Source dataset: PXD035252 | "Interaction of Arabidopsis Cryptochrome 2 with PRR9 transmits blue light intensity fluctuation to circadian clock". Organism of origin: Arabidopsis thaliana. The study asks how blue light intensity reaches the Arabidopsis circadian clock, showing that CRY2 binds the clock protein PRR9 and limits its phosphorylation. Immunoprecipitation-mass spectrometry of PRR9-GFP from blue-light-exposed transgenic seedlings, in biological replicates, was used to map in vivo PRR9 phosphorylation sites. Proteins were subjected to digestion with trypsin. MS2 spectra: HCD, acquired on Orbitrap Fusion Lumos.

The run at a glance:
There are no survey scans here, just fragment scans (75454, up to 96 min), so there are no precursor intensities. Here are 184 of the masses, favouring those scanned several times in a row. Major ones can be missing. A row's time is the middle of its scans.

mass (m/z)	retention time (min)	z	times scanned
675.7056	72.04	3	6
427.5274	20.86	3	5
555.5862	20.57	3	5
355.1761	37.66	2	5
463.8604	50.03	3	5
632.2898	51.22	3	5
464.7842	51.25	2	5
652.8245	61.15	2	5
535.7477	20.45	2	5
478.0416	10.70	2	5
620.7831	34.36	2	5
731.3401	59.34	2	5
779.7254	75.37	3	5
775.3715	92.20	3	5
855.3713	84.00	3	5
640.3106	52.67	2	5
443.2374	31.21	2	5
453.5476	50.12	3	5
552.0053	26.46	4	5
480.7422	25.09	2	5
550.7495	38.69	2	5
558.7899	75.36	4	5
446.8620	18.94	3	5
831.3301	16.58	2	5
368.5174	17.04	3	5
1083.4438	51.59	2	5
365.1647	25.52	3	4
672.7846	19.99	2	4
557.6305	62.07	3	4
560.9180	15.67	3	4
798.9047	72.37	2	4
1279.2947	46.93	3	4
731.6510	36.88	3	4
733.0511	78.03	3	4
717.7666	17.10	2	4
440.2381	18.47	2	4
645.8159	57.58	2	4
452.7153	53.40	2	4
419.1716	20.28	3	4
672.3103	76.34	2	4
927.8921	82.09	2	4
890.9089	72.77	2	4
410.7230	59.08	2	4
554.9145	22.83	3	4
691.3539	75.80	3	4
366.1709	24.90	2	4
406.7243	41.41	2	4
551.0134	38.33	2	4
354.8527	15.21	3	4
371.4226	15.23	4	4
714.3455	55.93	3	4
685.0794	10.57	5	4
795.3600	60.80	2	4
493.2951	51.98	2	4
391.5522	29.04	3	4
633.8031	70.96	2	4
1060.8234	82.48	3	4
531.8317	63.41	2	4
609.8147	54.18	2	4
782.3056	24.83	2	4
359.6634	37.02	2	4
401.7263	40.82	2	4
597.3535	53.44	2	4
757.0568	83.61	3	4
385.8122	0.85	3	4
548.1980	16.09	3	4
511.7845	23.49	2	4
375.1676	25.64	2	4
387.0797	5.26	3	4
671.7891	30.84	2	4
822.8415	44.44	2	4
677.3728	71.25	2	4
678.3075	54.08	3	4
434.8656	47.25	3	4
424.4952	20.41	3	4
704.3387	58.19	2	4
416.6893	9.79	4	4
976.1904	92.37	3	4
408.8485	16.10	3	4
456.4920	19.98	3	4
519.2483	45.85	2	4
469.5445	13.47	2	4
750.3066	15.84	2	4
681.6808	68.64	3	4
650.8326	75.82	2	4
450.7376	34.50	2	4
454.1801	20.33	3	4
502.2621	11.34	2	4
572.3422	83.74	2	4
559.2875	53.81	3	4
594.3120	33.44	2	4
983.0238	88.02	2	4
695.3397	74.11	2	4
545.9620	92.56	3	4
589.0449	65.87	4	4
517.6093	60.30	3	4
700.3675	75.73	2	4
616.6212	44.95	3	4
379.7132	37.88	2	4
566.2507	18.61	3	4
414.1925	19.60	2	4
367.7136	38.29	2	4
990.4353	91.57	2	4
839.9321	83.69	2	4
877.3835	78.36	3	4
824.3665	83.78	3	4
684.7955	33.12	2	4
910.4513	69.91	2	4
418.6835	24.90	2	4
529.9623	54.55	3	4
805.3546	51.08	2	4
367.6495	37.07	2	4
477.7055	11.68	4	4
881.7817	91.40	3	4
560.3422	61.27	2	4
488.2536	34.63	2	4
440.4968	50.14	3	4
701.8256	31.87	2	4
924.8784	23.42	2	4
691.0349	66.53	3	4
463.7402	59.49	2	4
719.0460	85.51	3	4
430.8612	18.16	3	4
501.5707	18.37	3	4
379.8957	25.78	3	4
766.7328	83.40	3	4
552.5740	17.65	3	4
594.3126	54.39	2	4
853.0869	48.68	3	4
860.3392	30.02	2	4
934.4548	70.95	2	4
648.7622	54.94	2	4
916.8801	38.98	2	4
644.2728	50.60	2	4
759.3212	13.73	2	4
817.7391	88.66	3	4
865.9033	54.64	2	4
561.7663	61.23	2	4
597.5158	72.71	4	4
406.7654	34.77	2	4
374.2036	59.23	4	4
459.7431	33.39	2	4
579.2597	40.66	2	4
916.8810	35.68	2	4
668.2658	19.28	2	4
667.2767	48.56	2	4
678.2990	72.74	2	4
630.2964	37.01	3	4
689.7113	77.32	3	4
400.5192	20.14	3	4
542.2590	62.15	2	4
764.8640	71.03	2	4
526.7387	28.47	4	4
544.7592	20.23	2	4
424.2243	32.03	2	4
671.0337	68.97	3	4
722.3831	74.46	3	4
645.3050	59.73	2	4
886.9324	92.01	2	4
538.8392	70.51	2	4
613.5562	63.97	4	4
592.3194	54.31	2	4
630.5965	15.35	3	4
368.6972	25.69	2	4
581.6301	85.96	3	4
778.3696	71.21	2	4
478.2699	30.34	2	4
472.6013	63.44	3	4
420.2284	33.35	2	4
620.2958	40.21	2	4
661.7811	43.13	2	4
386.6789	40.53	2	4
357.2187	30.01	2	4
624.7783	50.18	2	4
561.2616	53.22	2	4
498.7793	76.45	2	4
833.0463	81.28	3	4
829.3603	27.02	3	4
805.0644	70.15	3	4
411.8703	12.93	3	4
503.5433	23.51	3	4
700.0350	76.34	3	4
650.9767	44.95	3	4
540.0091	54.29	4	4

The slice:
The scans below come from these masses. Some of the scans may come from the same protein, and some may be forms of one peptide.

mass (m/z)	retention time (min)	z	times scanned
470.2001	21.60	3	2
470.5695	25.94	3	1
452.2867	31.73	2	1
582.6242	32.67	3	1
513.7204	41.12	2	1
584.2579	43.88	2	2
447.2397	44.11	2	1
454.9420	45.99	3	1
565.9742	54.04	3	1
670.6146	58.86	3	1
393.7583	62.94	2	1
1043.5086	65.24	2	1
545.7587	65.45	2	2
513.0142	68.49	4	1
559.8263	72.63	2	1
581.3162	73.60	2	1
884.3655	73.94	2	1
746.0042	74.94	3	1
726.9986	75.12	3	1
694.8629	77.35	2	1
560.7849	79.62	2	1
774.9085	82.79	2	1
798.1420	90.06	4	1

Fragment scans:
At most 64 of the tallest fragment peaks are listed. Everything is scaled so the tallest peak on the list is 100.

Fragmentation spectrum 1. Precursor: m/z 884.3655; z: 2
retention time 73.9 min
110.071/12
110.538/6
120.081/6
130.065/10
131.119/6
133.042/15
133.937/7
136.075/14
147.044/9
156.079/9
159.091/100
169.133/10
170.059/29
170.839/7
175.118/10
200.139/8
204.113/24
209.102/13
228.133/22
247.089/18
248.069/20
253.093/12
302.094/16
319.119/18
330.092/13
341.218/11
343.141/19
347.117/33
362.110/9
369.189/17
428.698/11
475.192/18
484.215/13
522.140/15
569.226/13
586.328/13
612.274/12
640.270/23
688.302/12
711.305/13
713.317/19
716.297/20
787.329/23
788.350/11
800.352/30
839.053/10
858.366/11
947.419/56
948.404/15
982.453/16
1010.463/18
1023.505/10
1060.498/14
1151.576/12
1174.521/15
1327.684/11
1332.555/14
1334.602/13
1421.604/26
Assignment: WC(cam)SC(cam)NIFSTQDHAAA (very strong, 99%)
Annotation: {"imm(H)": 110.071, "imm(F)": 120.081, "imm(C(cam))": 133.042, "imm(W)": 159.091, "a2": 319.119, "b2": 347.117, "internal SC(cam)N": 362.110, "y4": 369.189, "y5": 484.215, "internal C(cam)SC(cam)N": 522.140, "y6": 612.274, "y13 2+": 711.305, "y7": 713.317, "y8": 800.352, "y9": 947.419, "y10": 1060.498, "y13": 1421.604}

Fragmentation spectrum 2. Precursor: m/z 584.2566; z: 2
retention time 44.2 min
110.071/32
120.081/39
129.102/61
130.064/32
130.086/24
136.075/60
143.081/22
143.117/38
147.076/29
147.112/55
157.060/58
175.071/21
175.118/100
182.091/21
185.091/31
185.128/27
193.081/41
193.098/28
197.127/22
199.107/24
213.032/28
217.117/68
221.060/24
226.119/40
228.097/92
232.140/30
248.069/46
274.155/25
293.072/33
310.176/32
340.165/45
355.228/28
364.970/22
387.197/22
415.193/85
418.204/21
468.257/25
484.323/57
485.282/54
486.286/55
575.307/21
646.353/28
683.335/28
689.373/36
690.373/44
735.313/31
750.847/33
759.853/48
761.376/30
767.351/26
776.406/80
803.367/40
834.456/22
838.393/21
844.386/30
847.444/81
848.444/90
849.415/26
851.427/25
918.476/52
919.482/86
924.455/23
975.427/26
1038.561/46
Assignment: not identified

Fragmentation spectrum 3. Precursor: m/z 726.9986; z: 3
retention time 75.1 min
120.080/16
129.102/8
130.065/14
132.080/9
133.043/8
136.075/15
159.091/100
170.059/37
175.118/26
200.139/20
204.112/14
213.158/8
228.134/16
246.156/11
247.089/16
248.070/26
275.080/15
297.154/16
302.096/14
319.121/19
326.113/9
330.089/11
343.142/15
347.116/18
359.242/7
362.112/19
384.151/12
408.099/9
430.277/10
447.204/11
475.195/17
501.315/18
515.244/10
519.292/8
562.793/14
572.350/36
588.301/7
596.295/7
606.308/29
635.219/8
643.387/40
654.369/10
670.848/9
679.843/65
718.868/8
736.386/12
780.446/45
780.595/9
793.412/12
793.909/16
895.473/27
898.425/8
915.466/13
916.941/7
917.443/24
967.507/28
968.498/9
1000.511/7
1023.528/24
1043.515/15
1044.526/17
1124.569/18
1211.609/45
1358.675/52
Against scan 1, the neutral mass is about 411.26 Da heavier. The peaks in common include scan 1's b2. Moved by the same mass: that scan's y4 to 780.446 (y8 here), y5 to 895.473 (y9 here), y6 to 1023.528 (y10 here), y7 to 1124.569 (y11 here), y8 to 1211.609 (y12 here).
Assignment: WC(cam)SC(cam)NIFSTQDHAAAAIAR (very strong, 99%)
Annotation: {"imm(F)": 120.080, "imm(C(cam))": 133.043, "imm(W)": 159.091, "y1": 175.118, "internal NI-CO": 200.139, "internal NI": 228.134, "y2": 246.156, "internal C(cam)S": 248.070, "internal C(cam)N": 275.080, "a2": 319.121, "b2": 347.116, "y3": 359.242, "internal SC(cam)N": 362.112, "internal C(cam)SC(cam)": 408.099, "y4": 430.277, "internal SC(cam)NI": 475.195, "y5": 501.315, "y11 2+": 562.793, "y6": 572.350, "y12 2+": 606.308, "y7": 643.387, "y13 2+": 679.843, "y14 2+": 736.386, "y8": 780.446, "y15 2+": 793.412, "y15 2+ 13C": 793.909, "y9": 895.473, "y17 2+": 916.941, "y10": 1023.528, "y11": 1124.569, "y12": 1211.609, "y13": 1358.675}

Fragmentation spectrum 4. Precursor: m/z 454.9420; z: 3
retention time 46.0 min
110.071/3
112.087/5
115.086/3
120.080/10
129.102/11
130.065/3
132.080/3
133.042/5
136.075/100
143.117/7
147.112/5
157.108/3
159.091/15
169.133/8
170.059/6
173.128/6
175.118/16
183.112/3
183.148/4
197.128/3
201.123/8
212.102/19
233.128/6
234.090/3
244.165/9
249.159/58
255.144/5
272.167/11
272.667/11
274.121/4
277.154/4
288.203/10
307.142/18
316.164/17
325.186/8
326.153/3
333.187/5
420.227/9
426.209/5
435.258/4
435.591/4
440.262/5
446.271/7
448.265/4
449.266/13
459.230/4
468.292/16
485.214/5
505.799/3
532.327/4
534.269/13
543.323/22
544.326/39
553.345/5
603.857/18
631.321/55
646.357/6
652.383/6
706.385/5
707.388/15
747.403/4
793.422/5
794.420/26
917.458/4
Assignment: RPVSIWRPVPR (strong, 95%)
Annotation: {"imm(R-NH3)": 112.087, "y1-H2O": 157.108, "imm(W)": 159.091, "y1": 175.118, "y2-NH3": 255.144, "b4": 440.262, "b7 2+": 448.265, "precursor-NH3 3+": 449.266, "y4": 468.292, "y8 2+": 505.799, "b5": 553.345, "y10 2+": 603.857}

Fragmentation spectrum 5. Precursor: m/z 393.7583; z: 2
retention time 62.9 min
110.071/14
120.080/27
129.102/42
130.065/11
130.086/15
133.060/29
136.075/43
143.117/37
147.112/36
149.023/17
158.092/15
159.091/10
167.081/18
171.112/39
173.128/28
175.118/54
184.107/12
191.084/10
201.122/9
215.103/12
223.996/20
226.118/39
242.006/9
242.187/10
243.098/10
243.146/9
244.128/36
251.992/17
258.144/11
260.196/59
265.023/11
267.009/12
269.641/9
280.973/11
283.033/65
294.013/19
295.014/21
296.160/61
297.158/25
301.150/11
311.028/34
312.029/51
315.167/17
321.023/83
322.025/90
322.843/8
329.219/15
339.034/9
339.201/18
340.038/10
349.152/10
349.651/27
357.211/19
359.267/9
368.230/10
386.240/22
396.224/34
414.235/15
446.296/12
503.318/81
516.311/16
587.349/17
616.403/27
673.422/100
Assignment: LGIGSVIK (very strong, 99%)
Annotation: {"y1-H2O": 129.102, "y1-NH3": 130.086, "a2": 143.117, "y1": 147.112, "b2": 171.112, "internal GSV-H2O": 226.118, "y2-H2O": 242.187, "internal GSV": 244.128, "internal IGS": 258.144, "y2": 260.196, "internal GIGS": 315.167, "internal IGSV": 357.211, "y3": 359.267, "y4": 446.296, "y5": 503.318, "y6": 616.403, "y7": 673.422}

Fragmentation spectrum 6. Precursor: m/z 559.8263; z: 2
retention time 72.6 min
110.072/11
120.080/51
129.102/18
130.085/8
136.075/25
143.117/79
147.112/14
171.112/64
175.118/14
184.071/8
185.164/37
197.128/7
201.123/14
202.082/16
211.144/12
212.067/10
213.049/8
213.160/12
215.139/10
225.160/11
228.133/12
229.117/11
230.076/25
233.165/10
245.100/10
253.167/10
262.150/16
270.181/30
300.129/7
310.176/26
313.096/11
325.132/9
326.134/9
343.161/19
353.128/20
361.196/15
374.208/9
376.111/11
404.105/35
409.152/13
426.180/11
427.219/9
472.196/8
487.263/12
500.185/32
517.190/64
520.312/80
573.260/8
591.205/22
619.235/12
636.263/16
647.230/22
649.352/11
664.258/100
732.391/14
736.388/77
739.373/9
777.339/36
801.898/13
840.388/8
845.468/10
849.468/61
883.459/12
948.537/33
Assignment: GIVLSEPLYK (very strong, 99%)
Annotation: {"y1-H2O": 129.102, "y1-NH3": 130.085, "imm(Y)": 136.075, "a2": 143.117, "y1": 147.112, "b2": 171.112, "b3": 270.181, "y2": 310.176, "internal PLY": 374.208, "internal LSEP": 427.219, "y4": 520.312, "y5": 649.352, "y6": 736.388, "y7": 849.468, "y8": 948.537}

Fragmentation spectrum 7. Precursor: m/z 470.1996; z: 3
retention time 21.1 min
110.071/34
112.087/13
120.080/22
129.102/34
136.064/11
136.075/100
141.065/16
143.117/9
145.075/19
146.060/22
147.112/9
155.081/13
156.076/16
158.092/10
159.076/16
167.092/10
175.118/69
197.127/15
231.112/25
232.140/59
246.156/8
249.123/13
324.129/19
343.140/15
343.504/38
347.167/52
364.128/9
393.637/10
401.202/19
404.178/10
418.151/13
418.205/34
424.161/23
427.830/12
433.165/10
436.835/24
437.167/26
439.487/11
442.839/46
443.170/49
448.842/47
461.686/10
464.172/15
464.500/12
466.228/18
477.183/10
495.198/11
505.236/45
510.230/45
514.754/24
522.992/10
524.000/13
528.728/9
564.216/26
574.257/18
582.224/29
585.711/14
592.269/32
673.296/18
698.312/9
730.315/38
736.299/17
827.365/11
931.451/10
Assignment: (cam)-EHGNSPGYYDGR (weak, 40%) / EH(cam)GNSPGYYDGR (very weak, 30%) / other (very weak, 30%)
The fragments leave the site open.
Annotation, taking the likeliest candidate: {"imm(H)": 110.071, "imm(R-NH3)": 112.087, "imm(Y)": 136.075, "y1-NH3": 158.092, "a1": 159.076, "y1": 175.118, "y2": 232.140, "b2": 324.129, "y3": 347.167, "b4-H2O": 477.183, "b4": 495.198, "y4": 510.230, "b5-H2O": 564.216, "b5": 582.224, "y5": 673.296, "y6": 730.315, "b7": 736.299, "y7": 827.365}

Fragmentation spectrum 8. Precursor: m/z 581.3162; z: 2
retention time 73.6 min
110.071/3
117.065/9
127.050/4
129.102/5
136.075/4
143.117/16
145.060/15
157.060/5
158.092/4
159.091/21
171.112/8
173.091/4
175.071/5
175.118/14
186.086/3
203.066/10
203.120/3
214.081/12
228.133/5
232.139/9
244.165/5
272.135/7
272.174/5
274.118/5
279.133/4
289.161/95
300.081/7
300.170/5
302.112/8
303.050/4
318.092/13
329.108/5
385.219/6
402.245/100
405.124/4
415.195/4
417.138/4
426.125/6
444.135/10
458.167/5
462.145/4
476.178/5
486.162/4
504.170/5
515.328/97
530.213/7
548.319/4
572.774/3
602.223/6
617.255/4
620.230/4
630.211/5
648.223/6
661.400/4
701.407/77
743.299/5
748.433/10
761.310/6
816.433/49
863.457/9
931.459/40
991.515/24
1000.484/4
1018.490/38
Assignment: AVGADSLLRPY (strong, 90%)
Annotation: {"imm(Y)": 136.075, "a2": 143.117, "b2": 171.112, "b3": 228.133, "y2": 279.133, "y4": 548.319, "y5": 661.400, "y6": 748.433, "y7": 863.457, "y9": 991.515}

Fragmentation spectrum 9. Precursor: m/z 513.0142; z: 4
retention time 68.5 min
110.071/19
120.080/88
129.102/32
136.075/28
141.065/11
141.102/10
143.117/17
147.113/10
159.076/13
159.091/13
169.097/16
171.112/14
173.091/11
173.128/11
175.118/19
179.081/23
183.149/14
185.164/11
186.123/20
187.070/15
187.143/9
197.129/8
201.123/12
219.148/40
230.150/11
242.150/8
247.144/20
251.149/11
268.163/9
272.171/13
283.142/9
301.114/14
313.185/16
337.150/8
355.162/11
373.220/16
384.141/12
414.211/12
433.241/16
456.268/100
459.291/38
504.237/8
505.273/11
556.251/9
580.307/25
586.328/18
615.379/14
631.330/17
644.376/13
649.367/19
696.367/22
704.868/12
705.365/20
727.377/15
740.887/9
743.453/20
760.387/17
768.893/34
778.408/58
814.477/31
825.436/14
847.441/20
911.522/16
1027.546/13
Assignment: ADNVLGAFYAHTSTAAPSKK (very strong, 99%)
Annotation: {"imm(H)": 110.071, "imm(F)": 120.080, "y1-H2O": 129.102, "imm(Y)": 136.075, "y1": 147.113, "a2": 159.076, "b2": 187.070, "y4 2+": 230.150, "internal LGA": 242.150, "b3": 301.114, "internal PSK": 313.185, "y4": 459.291, "y10-H2O 2+": 505.273, "y12 2+": 631.330, "y13 2+": 704.868, "y13 2+ 13C": 705.365, "y15-NH3 2+": 760.387, "y15 2+": 768.893, "y16 2+": 825.436, "y10": 1027.546}

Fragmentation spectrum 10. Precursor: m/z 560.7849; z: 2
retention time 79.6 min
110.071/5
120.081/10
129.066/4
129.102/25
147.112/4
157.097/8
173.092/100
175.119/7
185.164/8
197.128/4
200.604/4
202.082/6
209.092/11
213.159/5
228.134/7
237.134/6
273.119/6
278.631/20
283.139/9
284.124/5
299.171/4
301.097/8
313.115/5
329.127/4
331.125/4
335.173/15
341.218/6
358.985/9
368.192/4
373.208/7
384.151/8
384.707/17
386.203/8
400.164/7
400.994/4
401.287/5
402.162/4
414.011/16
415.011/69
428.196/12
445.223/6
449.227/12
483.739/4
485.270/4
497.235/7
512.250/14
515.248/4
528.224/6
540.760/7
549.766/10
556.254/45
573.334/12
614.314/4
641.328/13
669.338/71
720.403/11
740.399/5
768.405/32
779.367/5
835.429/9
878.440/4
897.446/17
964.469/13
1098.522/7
Assignment: GVEDFGDIIR (strong, 90%)
Annotation: {"imm(F)": 120.081, "a2": 129.102, "b2": 157.097, "y1": 175.119, "y3": 401.287, "y5": 573.334, "y6": 720.403, "y7": 835.429, "y8": 964.469}

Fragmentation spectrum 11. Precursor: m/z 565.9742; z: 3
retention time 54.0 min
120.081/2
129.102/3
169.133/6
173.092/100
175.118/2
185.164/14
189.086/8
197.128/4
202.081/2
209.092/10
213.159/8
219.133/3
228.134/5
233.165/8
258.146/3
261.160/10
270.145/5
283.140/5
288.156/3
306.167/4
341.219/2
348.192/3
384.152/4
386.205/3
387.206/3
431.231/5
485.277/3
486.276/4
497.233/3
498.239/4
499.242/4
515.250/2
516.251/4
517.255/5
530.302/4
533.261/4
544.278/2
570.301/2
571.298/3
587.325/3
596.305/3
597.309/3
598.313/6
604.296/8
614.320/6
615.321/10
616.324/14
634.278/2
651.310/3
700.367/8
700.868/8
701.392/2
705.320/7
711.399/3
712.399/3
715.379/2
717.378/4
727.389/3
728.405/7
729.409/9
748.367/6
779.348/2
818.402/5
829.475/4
Assignment: no peptide assigned

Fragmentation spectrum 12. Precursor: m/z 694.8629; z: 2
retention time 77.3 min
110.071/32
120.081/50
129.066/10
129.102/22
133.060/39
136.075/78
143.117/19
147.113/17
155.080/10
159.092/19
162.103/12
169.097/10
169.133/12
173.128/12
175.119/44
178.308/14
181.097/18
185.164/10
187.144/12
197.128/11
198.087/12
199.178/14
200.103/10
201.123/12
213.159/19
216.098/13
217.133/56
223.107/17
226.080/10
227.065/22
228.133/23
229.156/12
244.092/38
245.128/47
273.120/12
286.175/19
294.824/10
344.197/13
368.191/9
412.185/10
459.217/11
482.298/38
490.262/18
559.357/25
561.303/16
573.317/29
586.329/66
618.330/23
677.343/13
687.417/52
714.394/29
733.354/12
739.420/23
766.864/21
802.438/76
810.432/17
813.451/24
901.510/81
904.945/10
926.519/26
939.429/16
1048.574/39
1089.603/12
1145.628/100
Assignment: DQPFVDQGLLTR (very strong, 99%)
Annotation: {"imm(F)": 120.081, "y1": 175.119, "a2": 216.098, "b2-H2O": 226.080, "b2-NH3": 227.065, "b2": 244.092, "internal PFV": 344.197, "y5": 559.357, "y10 2+": 573.317, "y6": 687.417, "y7": 802.438, "y8": 901.510, "y9": 1048.574, "y10": 1145.628}

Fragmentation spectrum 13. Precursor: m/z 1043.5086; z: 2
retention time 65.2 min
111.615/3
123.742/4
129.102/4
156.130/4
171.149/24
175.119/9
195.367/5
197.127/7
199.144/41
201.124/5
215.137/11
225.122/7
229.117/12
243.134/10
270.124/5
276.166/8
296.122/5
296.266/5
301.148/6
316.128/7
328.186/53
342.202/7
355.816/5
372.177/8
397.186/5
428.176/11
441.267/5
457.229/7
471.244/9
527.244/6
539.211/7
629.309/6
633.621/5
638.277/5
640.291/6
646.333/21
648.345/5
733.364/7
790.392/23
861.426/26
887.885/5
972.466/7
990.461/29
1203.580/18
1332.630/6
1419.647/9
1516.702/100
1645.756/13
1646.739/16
Assignment: VVEIEPSENVEAGSPC(cam)LTR (very strong, 99%)
Annotation: {"a2": 171.149, "y1": 175.119, "internal LT-H2O": 197.127, "b2": 199.144, "internal VE-CO": 201.124, "internal LT": 215.137, "internal EI-H2O": 225.122, "internal VE": 229.117, "internal EI": 243.134, "y2": 276.166, "b3": 328.186, "internal VEI": 342.202, "internal EIE": 372.177, "internal PSEN": 428.176, "b4": 441.267, "internal VEIE": 471.244, "internal PSENV": 527.244, "y5-NH3": 629.309, "y5": 646.333, "y6": 733.364, "y7": 790.392, "y8": 861.426, "y9-H2O": 972.466, "y9": 990.461, "y11": 1203.580, "y12": 1332.630, "y13": 1419.647, "y14": 1516.702, "y15": 1645.756}

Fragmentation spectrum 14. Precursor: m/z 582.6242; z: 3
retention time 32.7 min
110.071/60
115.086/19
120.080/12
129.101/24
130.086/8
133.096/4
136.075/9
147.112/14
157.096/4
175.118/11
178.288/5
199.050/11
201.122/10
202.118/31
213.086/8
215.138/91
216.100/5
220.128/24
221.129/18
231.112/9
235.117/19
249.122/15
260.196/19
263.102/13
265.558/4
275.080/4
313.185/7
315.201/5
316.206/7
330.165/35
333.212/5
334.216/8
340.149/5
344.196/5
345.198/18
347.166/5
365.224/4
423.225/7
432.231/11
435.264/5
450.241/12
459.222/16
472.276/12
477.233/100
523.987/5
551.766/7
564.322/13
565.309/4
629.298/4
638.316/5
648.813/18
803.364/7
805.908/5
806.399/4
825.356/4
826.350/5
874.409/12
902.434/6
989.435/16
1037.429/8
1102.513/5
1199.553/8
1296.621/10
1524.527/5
Assignment: HPSKPPLDGAC(cam)NPDLK (very strong, 99%)
Annotation: {"imm(H)": 110.071, "y1-H2O": 129.101, "y1-NH3": 130.086, "y1": 147.112, "b2": 235.117, "y2": 260.196, "internal PSK": 313.185, "internal PPLD": 423.225, "b4-H2O": 432.231, "b4": 450.241, "y4": 472.276, "y10 2+": 551.766, "b12-NH3 2+": 629.298, "y12 2+": 648.813, "y8": 874.409, "y9": 989.435, "y10": 1102.513, "y11": 1199.553, "y12": 1296.621}

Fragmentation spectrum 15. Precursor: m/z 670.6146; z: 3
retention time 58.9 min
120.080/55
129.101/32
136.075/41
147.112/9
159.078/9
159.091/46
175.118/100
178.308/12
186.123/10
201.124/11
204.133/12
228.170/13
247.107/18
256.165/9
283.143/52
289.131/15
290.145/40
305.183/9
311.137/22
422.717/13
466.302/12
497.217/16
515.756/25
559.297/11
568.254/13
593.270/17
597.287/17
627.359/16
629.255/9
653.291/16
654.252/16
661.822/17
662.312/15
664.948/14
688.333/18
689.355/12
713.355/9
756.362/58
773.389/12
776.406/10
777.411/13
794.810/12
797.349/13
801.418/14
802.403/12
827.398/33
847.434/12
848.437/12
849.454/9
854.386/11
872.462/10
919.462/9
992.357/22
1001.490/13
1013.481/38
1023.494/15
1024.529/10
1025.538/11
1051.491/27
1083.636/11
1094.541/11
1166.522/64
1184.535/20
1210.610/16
Assignment: QYDDDRSEFGGFGC(cam)ATGK (strong, 90%)
Annotation: {"imm(F)": 120.080, "y1-H2O": 129.101, "imm(Y)": 136.075, "y1": 147.112, "y2-H2O": 186.123, "y2": 204.133, "y3": 305.183, "y6": 593.270, "precursor-NH3 3+": 664.948, "y8": 797.349, "y9": 854.386, "b8-NH3": 992.357}

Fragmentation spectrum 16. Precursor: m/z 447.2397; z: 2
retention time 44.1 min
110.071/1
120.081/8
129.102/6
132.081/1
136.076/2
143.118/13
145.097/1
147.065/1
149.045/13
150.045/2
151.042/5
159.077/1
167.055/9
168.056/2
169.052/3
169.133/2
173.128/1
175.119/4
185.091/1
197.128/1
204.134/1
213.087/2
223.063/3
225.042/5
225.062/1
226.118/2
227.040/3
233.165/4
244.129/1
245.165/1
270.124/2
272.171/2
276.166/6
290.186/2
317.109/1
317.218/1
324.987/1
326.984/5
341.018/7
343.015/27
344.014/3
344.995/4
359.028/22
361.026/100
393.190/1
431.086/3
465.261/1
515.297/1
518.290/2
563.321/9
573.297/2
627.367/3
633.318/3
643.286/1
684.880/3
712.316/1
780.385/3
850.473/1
Assignment: IFDSNIGK (strong, 90%)
Annotation: {"imm(F)": 120.081, "y1-H2O": 129.102, "y2": 204.134, "a2": 233.165, "y3": 317.218, "y5": 518.290, "y6": 633.318, "y7": 780.385}

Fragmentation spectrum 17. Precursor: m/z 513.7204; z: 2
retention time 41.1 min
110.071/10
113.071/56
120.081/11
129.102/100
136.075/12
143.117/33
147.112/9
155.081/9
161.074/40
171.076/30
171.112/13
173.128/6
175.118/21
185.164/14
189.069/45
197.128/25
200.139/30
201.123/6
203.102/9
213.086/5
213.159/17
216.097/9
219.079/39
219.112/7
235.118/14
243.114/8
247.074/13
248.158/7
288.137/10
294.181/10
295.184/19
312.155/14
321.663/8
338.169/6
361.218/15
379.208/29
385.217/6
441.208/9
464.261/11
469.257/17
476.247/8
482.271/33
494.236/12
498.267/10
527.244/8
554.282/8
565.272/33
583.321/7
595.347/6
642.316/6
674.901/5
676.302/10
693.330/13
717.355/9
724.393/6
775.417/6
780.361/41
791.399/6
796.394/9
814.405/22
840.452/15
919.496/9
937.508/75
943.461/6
Assignment: DMSQADFGR (very strong, 99%)
Annotation: {"imm(F)": 120.081, "y1": 175.118, "a2": 219.079, "b2": 247.074, "y3": 379.208, "y4": 494.236, "y5": 565.272, "y6-NH3": 676.302, "y6": 693.330, "y7": 780.361}
Likely also present: GMVLAKPGSITPHTK, charge 3, m/z 512.96; its peaks: y1 147.112, b2 189.069, y2 248.158, b3 288.137, y3 385.217, y4 482.271, y5 583.321, y8 840.452, y9 937.508

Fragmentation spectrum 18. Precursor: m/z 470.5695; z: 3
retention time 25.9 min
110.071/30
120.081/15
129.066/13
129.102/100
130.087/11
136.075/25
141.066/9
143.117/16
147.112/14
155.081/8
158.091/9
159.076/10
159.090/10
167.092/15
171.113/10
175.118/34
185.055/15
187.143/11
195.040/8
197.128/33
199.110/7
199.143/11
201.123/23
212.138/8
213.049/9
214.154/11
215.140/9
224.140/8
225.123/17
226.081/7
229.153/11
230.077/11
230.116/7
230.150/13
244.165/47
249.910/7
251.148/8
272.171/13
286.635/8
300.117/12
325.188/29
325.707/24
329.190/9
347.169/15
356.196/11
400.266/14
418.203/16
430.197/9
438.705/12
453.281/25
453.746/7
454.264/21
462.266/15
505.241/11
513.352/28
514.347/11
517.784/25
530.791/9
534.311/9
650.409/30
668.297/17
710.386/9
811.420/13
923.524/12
Assignment: DNEQC(cam)LHIRPK (very strong, 99%)
Annotation: {"imm(H)": 110.071, "y1-H2O": 129.102, "y1-NH3": 130.087, "y1": 147.112, "b2-NH3": 213.049, "b2": 230.077, "y2": 244.165, "y5 2+": 325.707, "y3": 400.266, "y7 2+": 462.266, "y4": 513.352, "y8-NH3 2+": 517.784, "y5": 650.409, "y7": 923.524}

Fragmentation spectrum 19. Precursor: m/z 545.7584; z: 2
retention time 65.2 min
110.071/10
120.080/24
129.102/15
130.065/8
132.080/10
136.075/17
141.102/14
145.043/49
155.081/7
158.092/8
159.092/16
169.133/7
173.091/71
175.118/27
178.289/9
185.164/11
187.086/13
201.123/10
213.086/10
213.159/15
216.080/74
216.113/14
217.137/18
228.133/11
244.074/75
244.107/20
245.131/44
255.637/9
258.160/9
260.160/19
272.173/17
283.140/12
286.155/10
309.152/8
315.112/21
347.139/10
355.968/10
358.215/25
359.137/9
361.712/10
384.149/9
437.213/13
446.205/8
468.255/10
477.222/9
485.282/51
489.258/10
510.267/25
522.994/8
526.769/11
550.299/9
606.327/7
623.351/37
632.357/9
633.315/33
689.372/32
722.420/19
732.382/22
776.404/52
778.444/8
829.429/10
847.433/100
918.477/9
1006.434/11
Assignment: GWDVGVNGMR (strong, 90%)
Annotation: {"y1-NH3": 158.092, "imm(W)": 159.092, "y1": 175.118, "a2": 216.113, "b2": 244.107, "b3": 359.137, "y4": 477.222, "y6": 633.315, "y7": 732.382}

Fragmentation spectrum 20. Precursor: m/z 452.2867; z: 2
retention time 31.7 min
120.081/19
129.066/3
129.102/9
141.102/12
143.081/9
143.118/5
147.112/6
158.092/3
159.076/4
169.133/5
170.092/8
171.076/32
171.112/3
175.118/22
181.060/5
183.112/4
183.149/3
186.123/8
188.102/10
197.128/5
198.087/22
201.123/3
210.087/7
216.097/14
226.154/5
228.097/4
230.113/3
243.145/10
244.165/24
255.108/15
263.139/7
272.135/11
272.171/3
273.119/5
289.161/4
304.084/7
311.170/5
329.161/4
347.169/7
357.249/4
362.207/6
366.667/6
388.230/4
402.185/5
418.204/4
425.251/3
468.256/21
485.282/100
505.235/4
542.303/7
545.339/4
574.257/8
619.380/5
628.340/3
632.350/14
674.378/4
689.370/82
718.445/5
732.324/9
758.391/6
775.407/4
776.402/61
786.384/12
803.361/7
Assignment: (cam)-KVYVLPK (weak, 40%) / other (weak, 60%)
Annotation: {"y1-H2O": 129.102, "y1": 147.112, "b1": 186.123, "y2-H2O": 226.154, "y2": 244.165, "y3": 357.249, "y5": 619.380, "y6": 718.445}

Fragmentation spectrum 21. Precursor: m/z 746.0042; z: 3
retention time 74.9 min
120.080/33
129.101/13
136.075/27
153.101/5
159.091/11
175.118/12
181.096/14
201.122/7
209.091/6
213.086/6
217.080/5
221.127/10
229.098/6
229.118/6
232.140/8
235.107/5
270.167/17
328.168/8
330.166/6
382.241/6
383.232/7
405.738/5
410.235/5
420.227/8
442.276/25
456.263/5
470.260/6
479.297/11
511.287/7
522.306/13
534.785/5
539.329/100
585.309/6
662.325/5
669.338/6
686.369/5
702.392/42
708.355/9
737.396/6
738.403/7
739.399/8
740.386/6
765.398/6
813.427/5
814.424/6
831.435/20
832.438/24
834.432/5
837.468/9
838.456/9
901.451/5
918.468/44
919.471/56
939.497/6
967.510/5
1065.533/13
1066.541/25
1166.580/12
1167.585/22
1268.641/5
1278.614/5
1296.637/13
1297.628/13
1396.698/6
Assignment: WC(cam)SC(cam)NIFSTQDH(cam)AAAAIAR (very weak, 35%) / other (moderate, 65%)
Annotation: {"imm(F)": 120.080, "imm(W)": 159.091, "y1": 175.118, "y13 2+": 708.355, "y8": 837.468, "y12": 1268.641}

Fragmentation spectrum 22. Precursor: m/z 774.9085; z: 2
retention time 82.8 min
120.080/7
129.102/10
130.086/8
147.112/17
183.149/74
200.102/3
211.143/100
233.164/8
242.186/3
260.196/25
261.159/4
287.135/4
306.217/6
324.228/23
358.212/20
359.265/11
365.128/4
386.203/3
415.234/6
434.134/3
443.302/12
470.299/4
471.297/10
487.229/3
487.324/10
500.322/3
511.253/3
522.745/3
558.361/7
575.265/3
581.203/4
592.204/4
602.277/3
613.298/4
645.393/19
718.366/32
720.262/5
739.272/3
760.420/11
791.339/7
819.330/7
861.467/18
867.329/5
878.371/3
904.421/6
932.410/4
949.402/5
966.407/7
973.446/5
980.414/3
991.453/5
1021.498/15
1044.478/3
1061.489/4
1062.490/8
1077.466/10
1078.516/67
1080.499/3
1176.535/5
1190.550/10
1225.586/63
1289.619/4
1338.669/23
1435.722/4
Assignment: LPLFGC(cam)TDSAQVLK (very strong, 99%)
Annotation: {"imm(F)": 120.080, "y1-H2O": 129.102, "y1-NH3": 130.086, "y1": 147.112, "a2": 183.149, "internal AQ": 200.102, "b2": 211.143, "internal LF-CO": 233.164, "y2-H2O": 242.186, "y2": 260.196, "internal LF": 261.159, "internal SAQ": 287.135, "b3-H2O": 306.217, "b3": 324.228, "internal PLF": 358.212, "y3": 359.265, "internal FGC(cam)": 365.128, "internal SAQV": 386.203, "internal PLFG": 415.234, "internal GC(cam)TD": 434.134, "a4": 443.302, "y4-NH3": 470.299, "b4": 471.297, "y4": 487.324, "y9 2+": 511.253, "y5": 558.361, "internal PLFGC(cam)": 575.265, "y11 2+": 613.298, "y6": 645.393, "y13 2+": 718.366, "y7": 760.420, "y8": 861.467, "b8": 904.421, "b9-H2O": 973.446, "b9": 991.453, "y9": 1021.498, "b10-H2O": 1044.478, "y10-NH3": 1061.489, "b10": 1062.490, "y10": 1078.516, "b11": 1190.550, "y11": 1225.586, "b12": 1289.619, "y12": 1338.669, "y13": 1435.722}

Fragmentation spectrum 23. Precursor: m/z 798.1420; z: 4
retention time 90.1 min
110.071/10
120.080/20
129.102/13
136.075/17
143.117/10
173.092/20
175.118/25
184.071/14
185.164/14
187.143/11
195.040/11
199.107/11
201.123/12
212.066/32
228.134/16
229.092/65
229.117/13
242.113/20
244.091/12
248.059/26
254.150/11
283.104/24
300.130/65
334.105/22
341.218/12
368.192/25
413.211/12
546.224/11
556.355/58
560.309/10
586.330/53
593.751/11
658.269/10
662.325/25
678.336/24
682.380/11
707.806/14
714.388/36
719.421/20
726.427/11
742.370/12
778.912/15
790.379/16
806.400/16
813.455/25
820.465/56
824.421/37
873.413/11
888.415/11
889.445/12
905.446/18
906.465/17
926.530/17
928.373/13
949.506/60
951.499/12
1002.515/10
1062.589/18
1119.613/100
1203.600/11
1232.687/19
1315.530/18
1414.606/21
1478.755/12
Assignment: NNAIVC(cam)NIGHFDNEIDMLGLETYPGVKR (strong, 90%)
Annotation: {"imm(H)": 110.071, "imm(F)": 120.080, "imm(Y)": 136.075, "y1": 175.118, "internal ID-CO": 201.123, "b2-NH3": 212.066, "internal NI": 228.134, "b2": 229.092, "internal ID": 229.117, "internal NE": 244.091, "internal PGV": 254.150, "b3-NH3": 283.104, "b3": 300.130, "b4": 413.211, "y5": 556.355, "y10 2+": 560.309, "y6": 719.421, "y7": 820.465, "y8": 949.506, "y9": 1062.589, "y10": 1119.613, "y11": 1232.687, "y13": 1478.755}

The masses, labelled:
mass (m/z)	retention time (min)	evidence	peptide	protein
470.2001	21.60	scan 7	(cam)-EHGNSPGYYDGR (only a guess)	RBCS-1A, if the peptide is right
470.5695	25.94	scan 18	DNEQC(cam)LHIRPK	Calcium-dependent lipid-binding family protein (A0A1P8AMQ1)
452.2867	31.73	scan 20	(cam)-KVYVLPK (only a guess)	SAHH1 (or a close relative), if the peptide is right
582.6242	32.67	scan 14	HPSKPPLDGAC(cam)NPDLK	MSI1
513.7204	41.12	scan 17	DMSQADFGR	SAHH1 (or a close relative)
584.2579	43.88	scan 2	not assigned	-
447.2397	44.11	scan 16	IFDSNIGK	FKBP53
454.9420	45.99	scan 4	RPVSIWRPVPR	Calcium-dependent lipid-binding family protein (A0A1P8AMQ1)
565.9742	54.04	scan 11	not assigned	-
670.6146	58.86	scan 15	QYDDDRSEFGGFGC(cam)ATGK	MSI1
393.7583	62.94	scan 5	LGIGSVIK	FKBP53
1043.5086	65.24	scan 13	VVEIEPSENVEAGSPC(cam)LTR	Calcium-dependent lipid-binding family protein (A0A1P8AMQ1)
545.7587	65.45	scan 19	GWDVGVNGMR	FKBP53
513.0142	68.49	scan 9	ADNVLGAFYAHTSTAAPSKK	Calcium-dependent lipid-binding family protein (A0A1P8AMQ1)
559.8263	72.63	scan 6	GIVLSEPLYK	Calcium-dependent lipid-binding family protein (A0A1P8AMQ1)
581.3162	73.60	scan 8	AVGADSLLRPY	Calcium-dependent lipid-binding family protein (A0A1P8AMQ1)
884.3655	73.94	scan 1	WC(cam)SC(cam)NIFSTQDHAAA	SAHH1 (or a close relative)
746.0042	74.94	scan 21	WC(cam)SC(cam)NIFSTQDH(cam)AAAAIAR (only a guess)	SAHH1 (or a close relative), if the peptide is right
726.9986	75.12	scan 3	WC(cam)SC(cam)NIFSTQDHAAAAIAR	SAHH1 (or a close relative)
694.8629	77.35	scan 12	DQPFVDQGLLTR	Calcium-dependent lipid-binding family protein (A0A1P8AMQ1)
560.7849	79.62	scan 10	GVEDFGDIIR	Calcium-dependent lipid-binding family protein (A0A1P8AMQ1)
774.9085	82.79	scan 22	LPLFGC(cam)TDSAQVLK	RBCS-1A (or a close relative)
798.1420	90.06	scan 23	NNAIVC(cam)NIGHFDNEIDMLGLETYPGVKR	SAHH1 (or a close relative)

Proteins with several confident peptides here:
- Scans 1, 3, 17 and 23: 4 peptides of Adenosylhomocysteinase 1 (SAHH1, O23255). These scans cover residues 18-26, 83-101 and 341-368 of its 485 residues. Each could also come from a close relative. Scans 20 and 21 may belong here too.
- Scans 4, 6, 8, 9, 10, 12, 13 and 18: 8 peptides of Calcium-dependent lipid-binding family protein (At1g48090, A0A1P8AMQ1). These scans cover residues 1791-1800, 2214-2233, 2310-2320, 2967-2977, 3000-3011, 3207-3225, 3863-3872 and 3960-3970 of its 4173 residues.
- Scans 5, 16 and 19: 3 peptides of Peptidyl-prolyl cis-trans isomerase FKBP53 (FKBP53, Q93ZG9). These scans cover residues 406-413 and 420-437 of its 477 residues.
- Scans 14 and 15: 2 peptides of Histone-binding protein MSI1 (MSI1, O22467). These scans cover residues 98-115 and 158-173 of its 424 residues.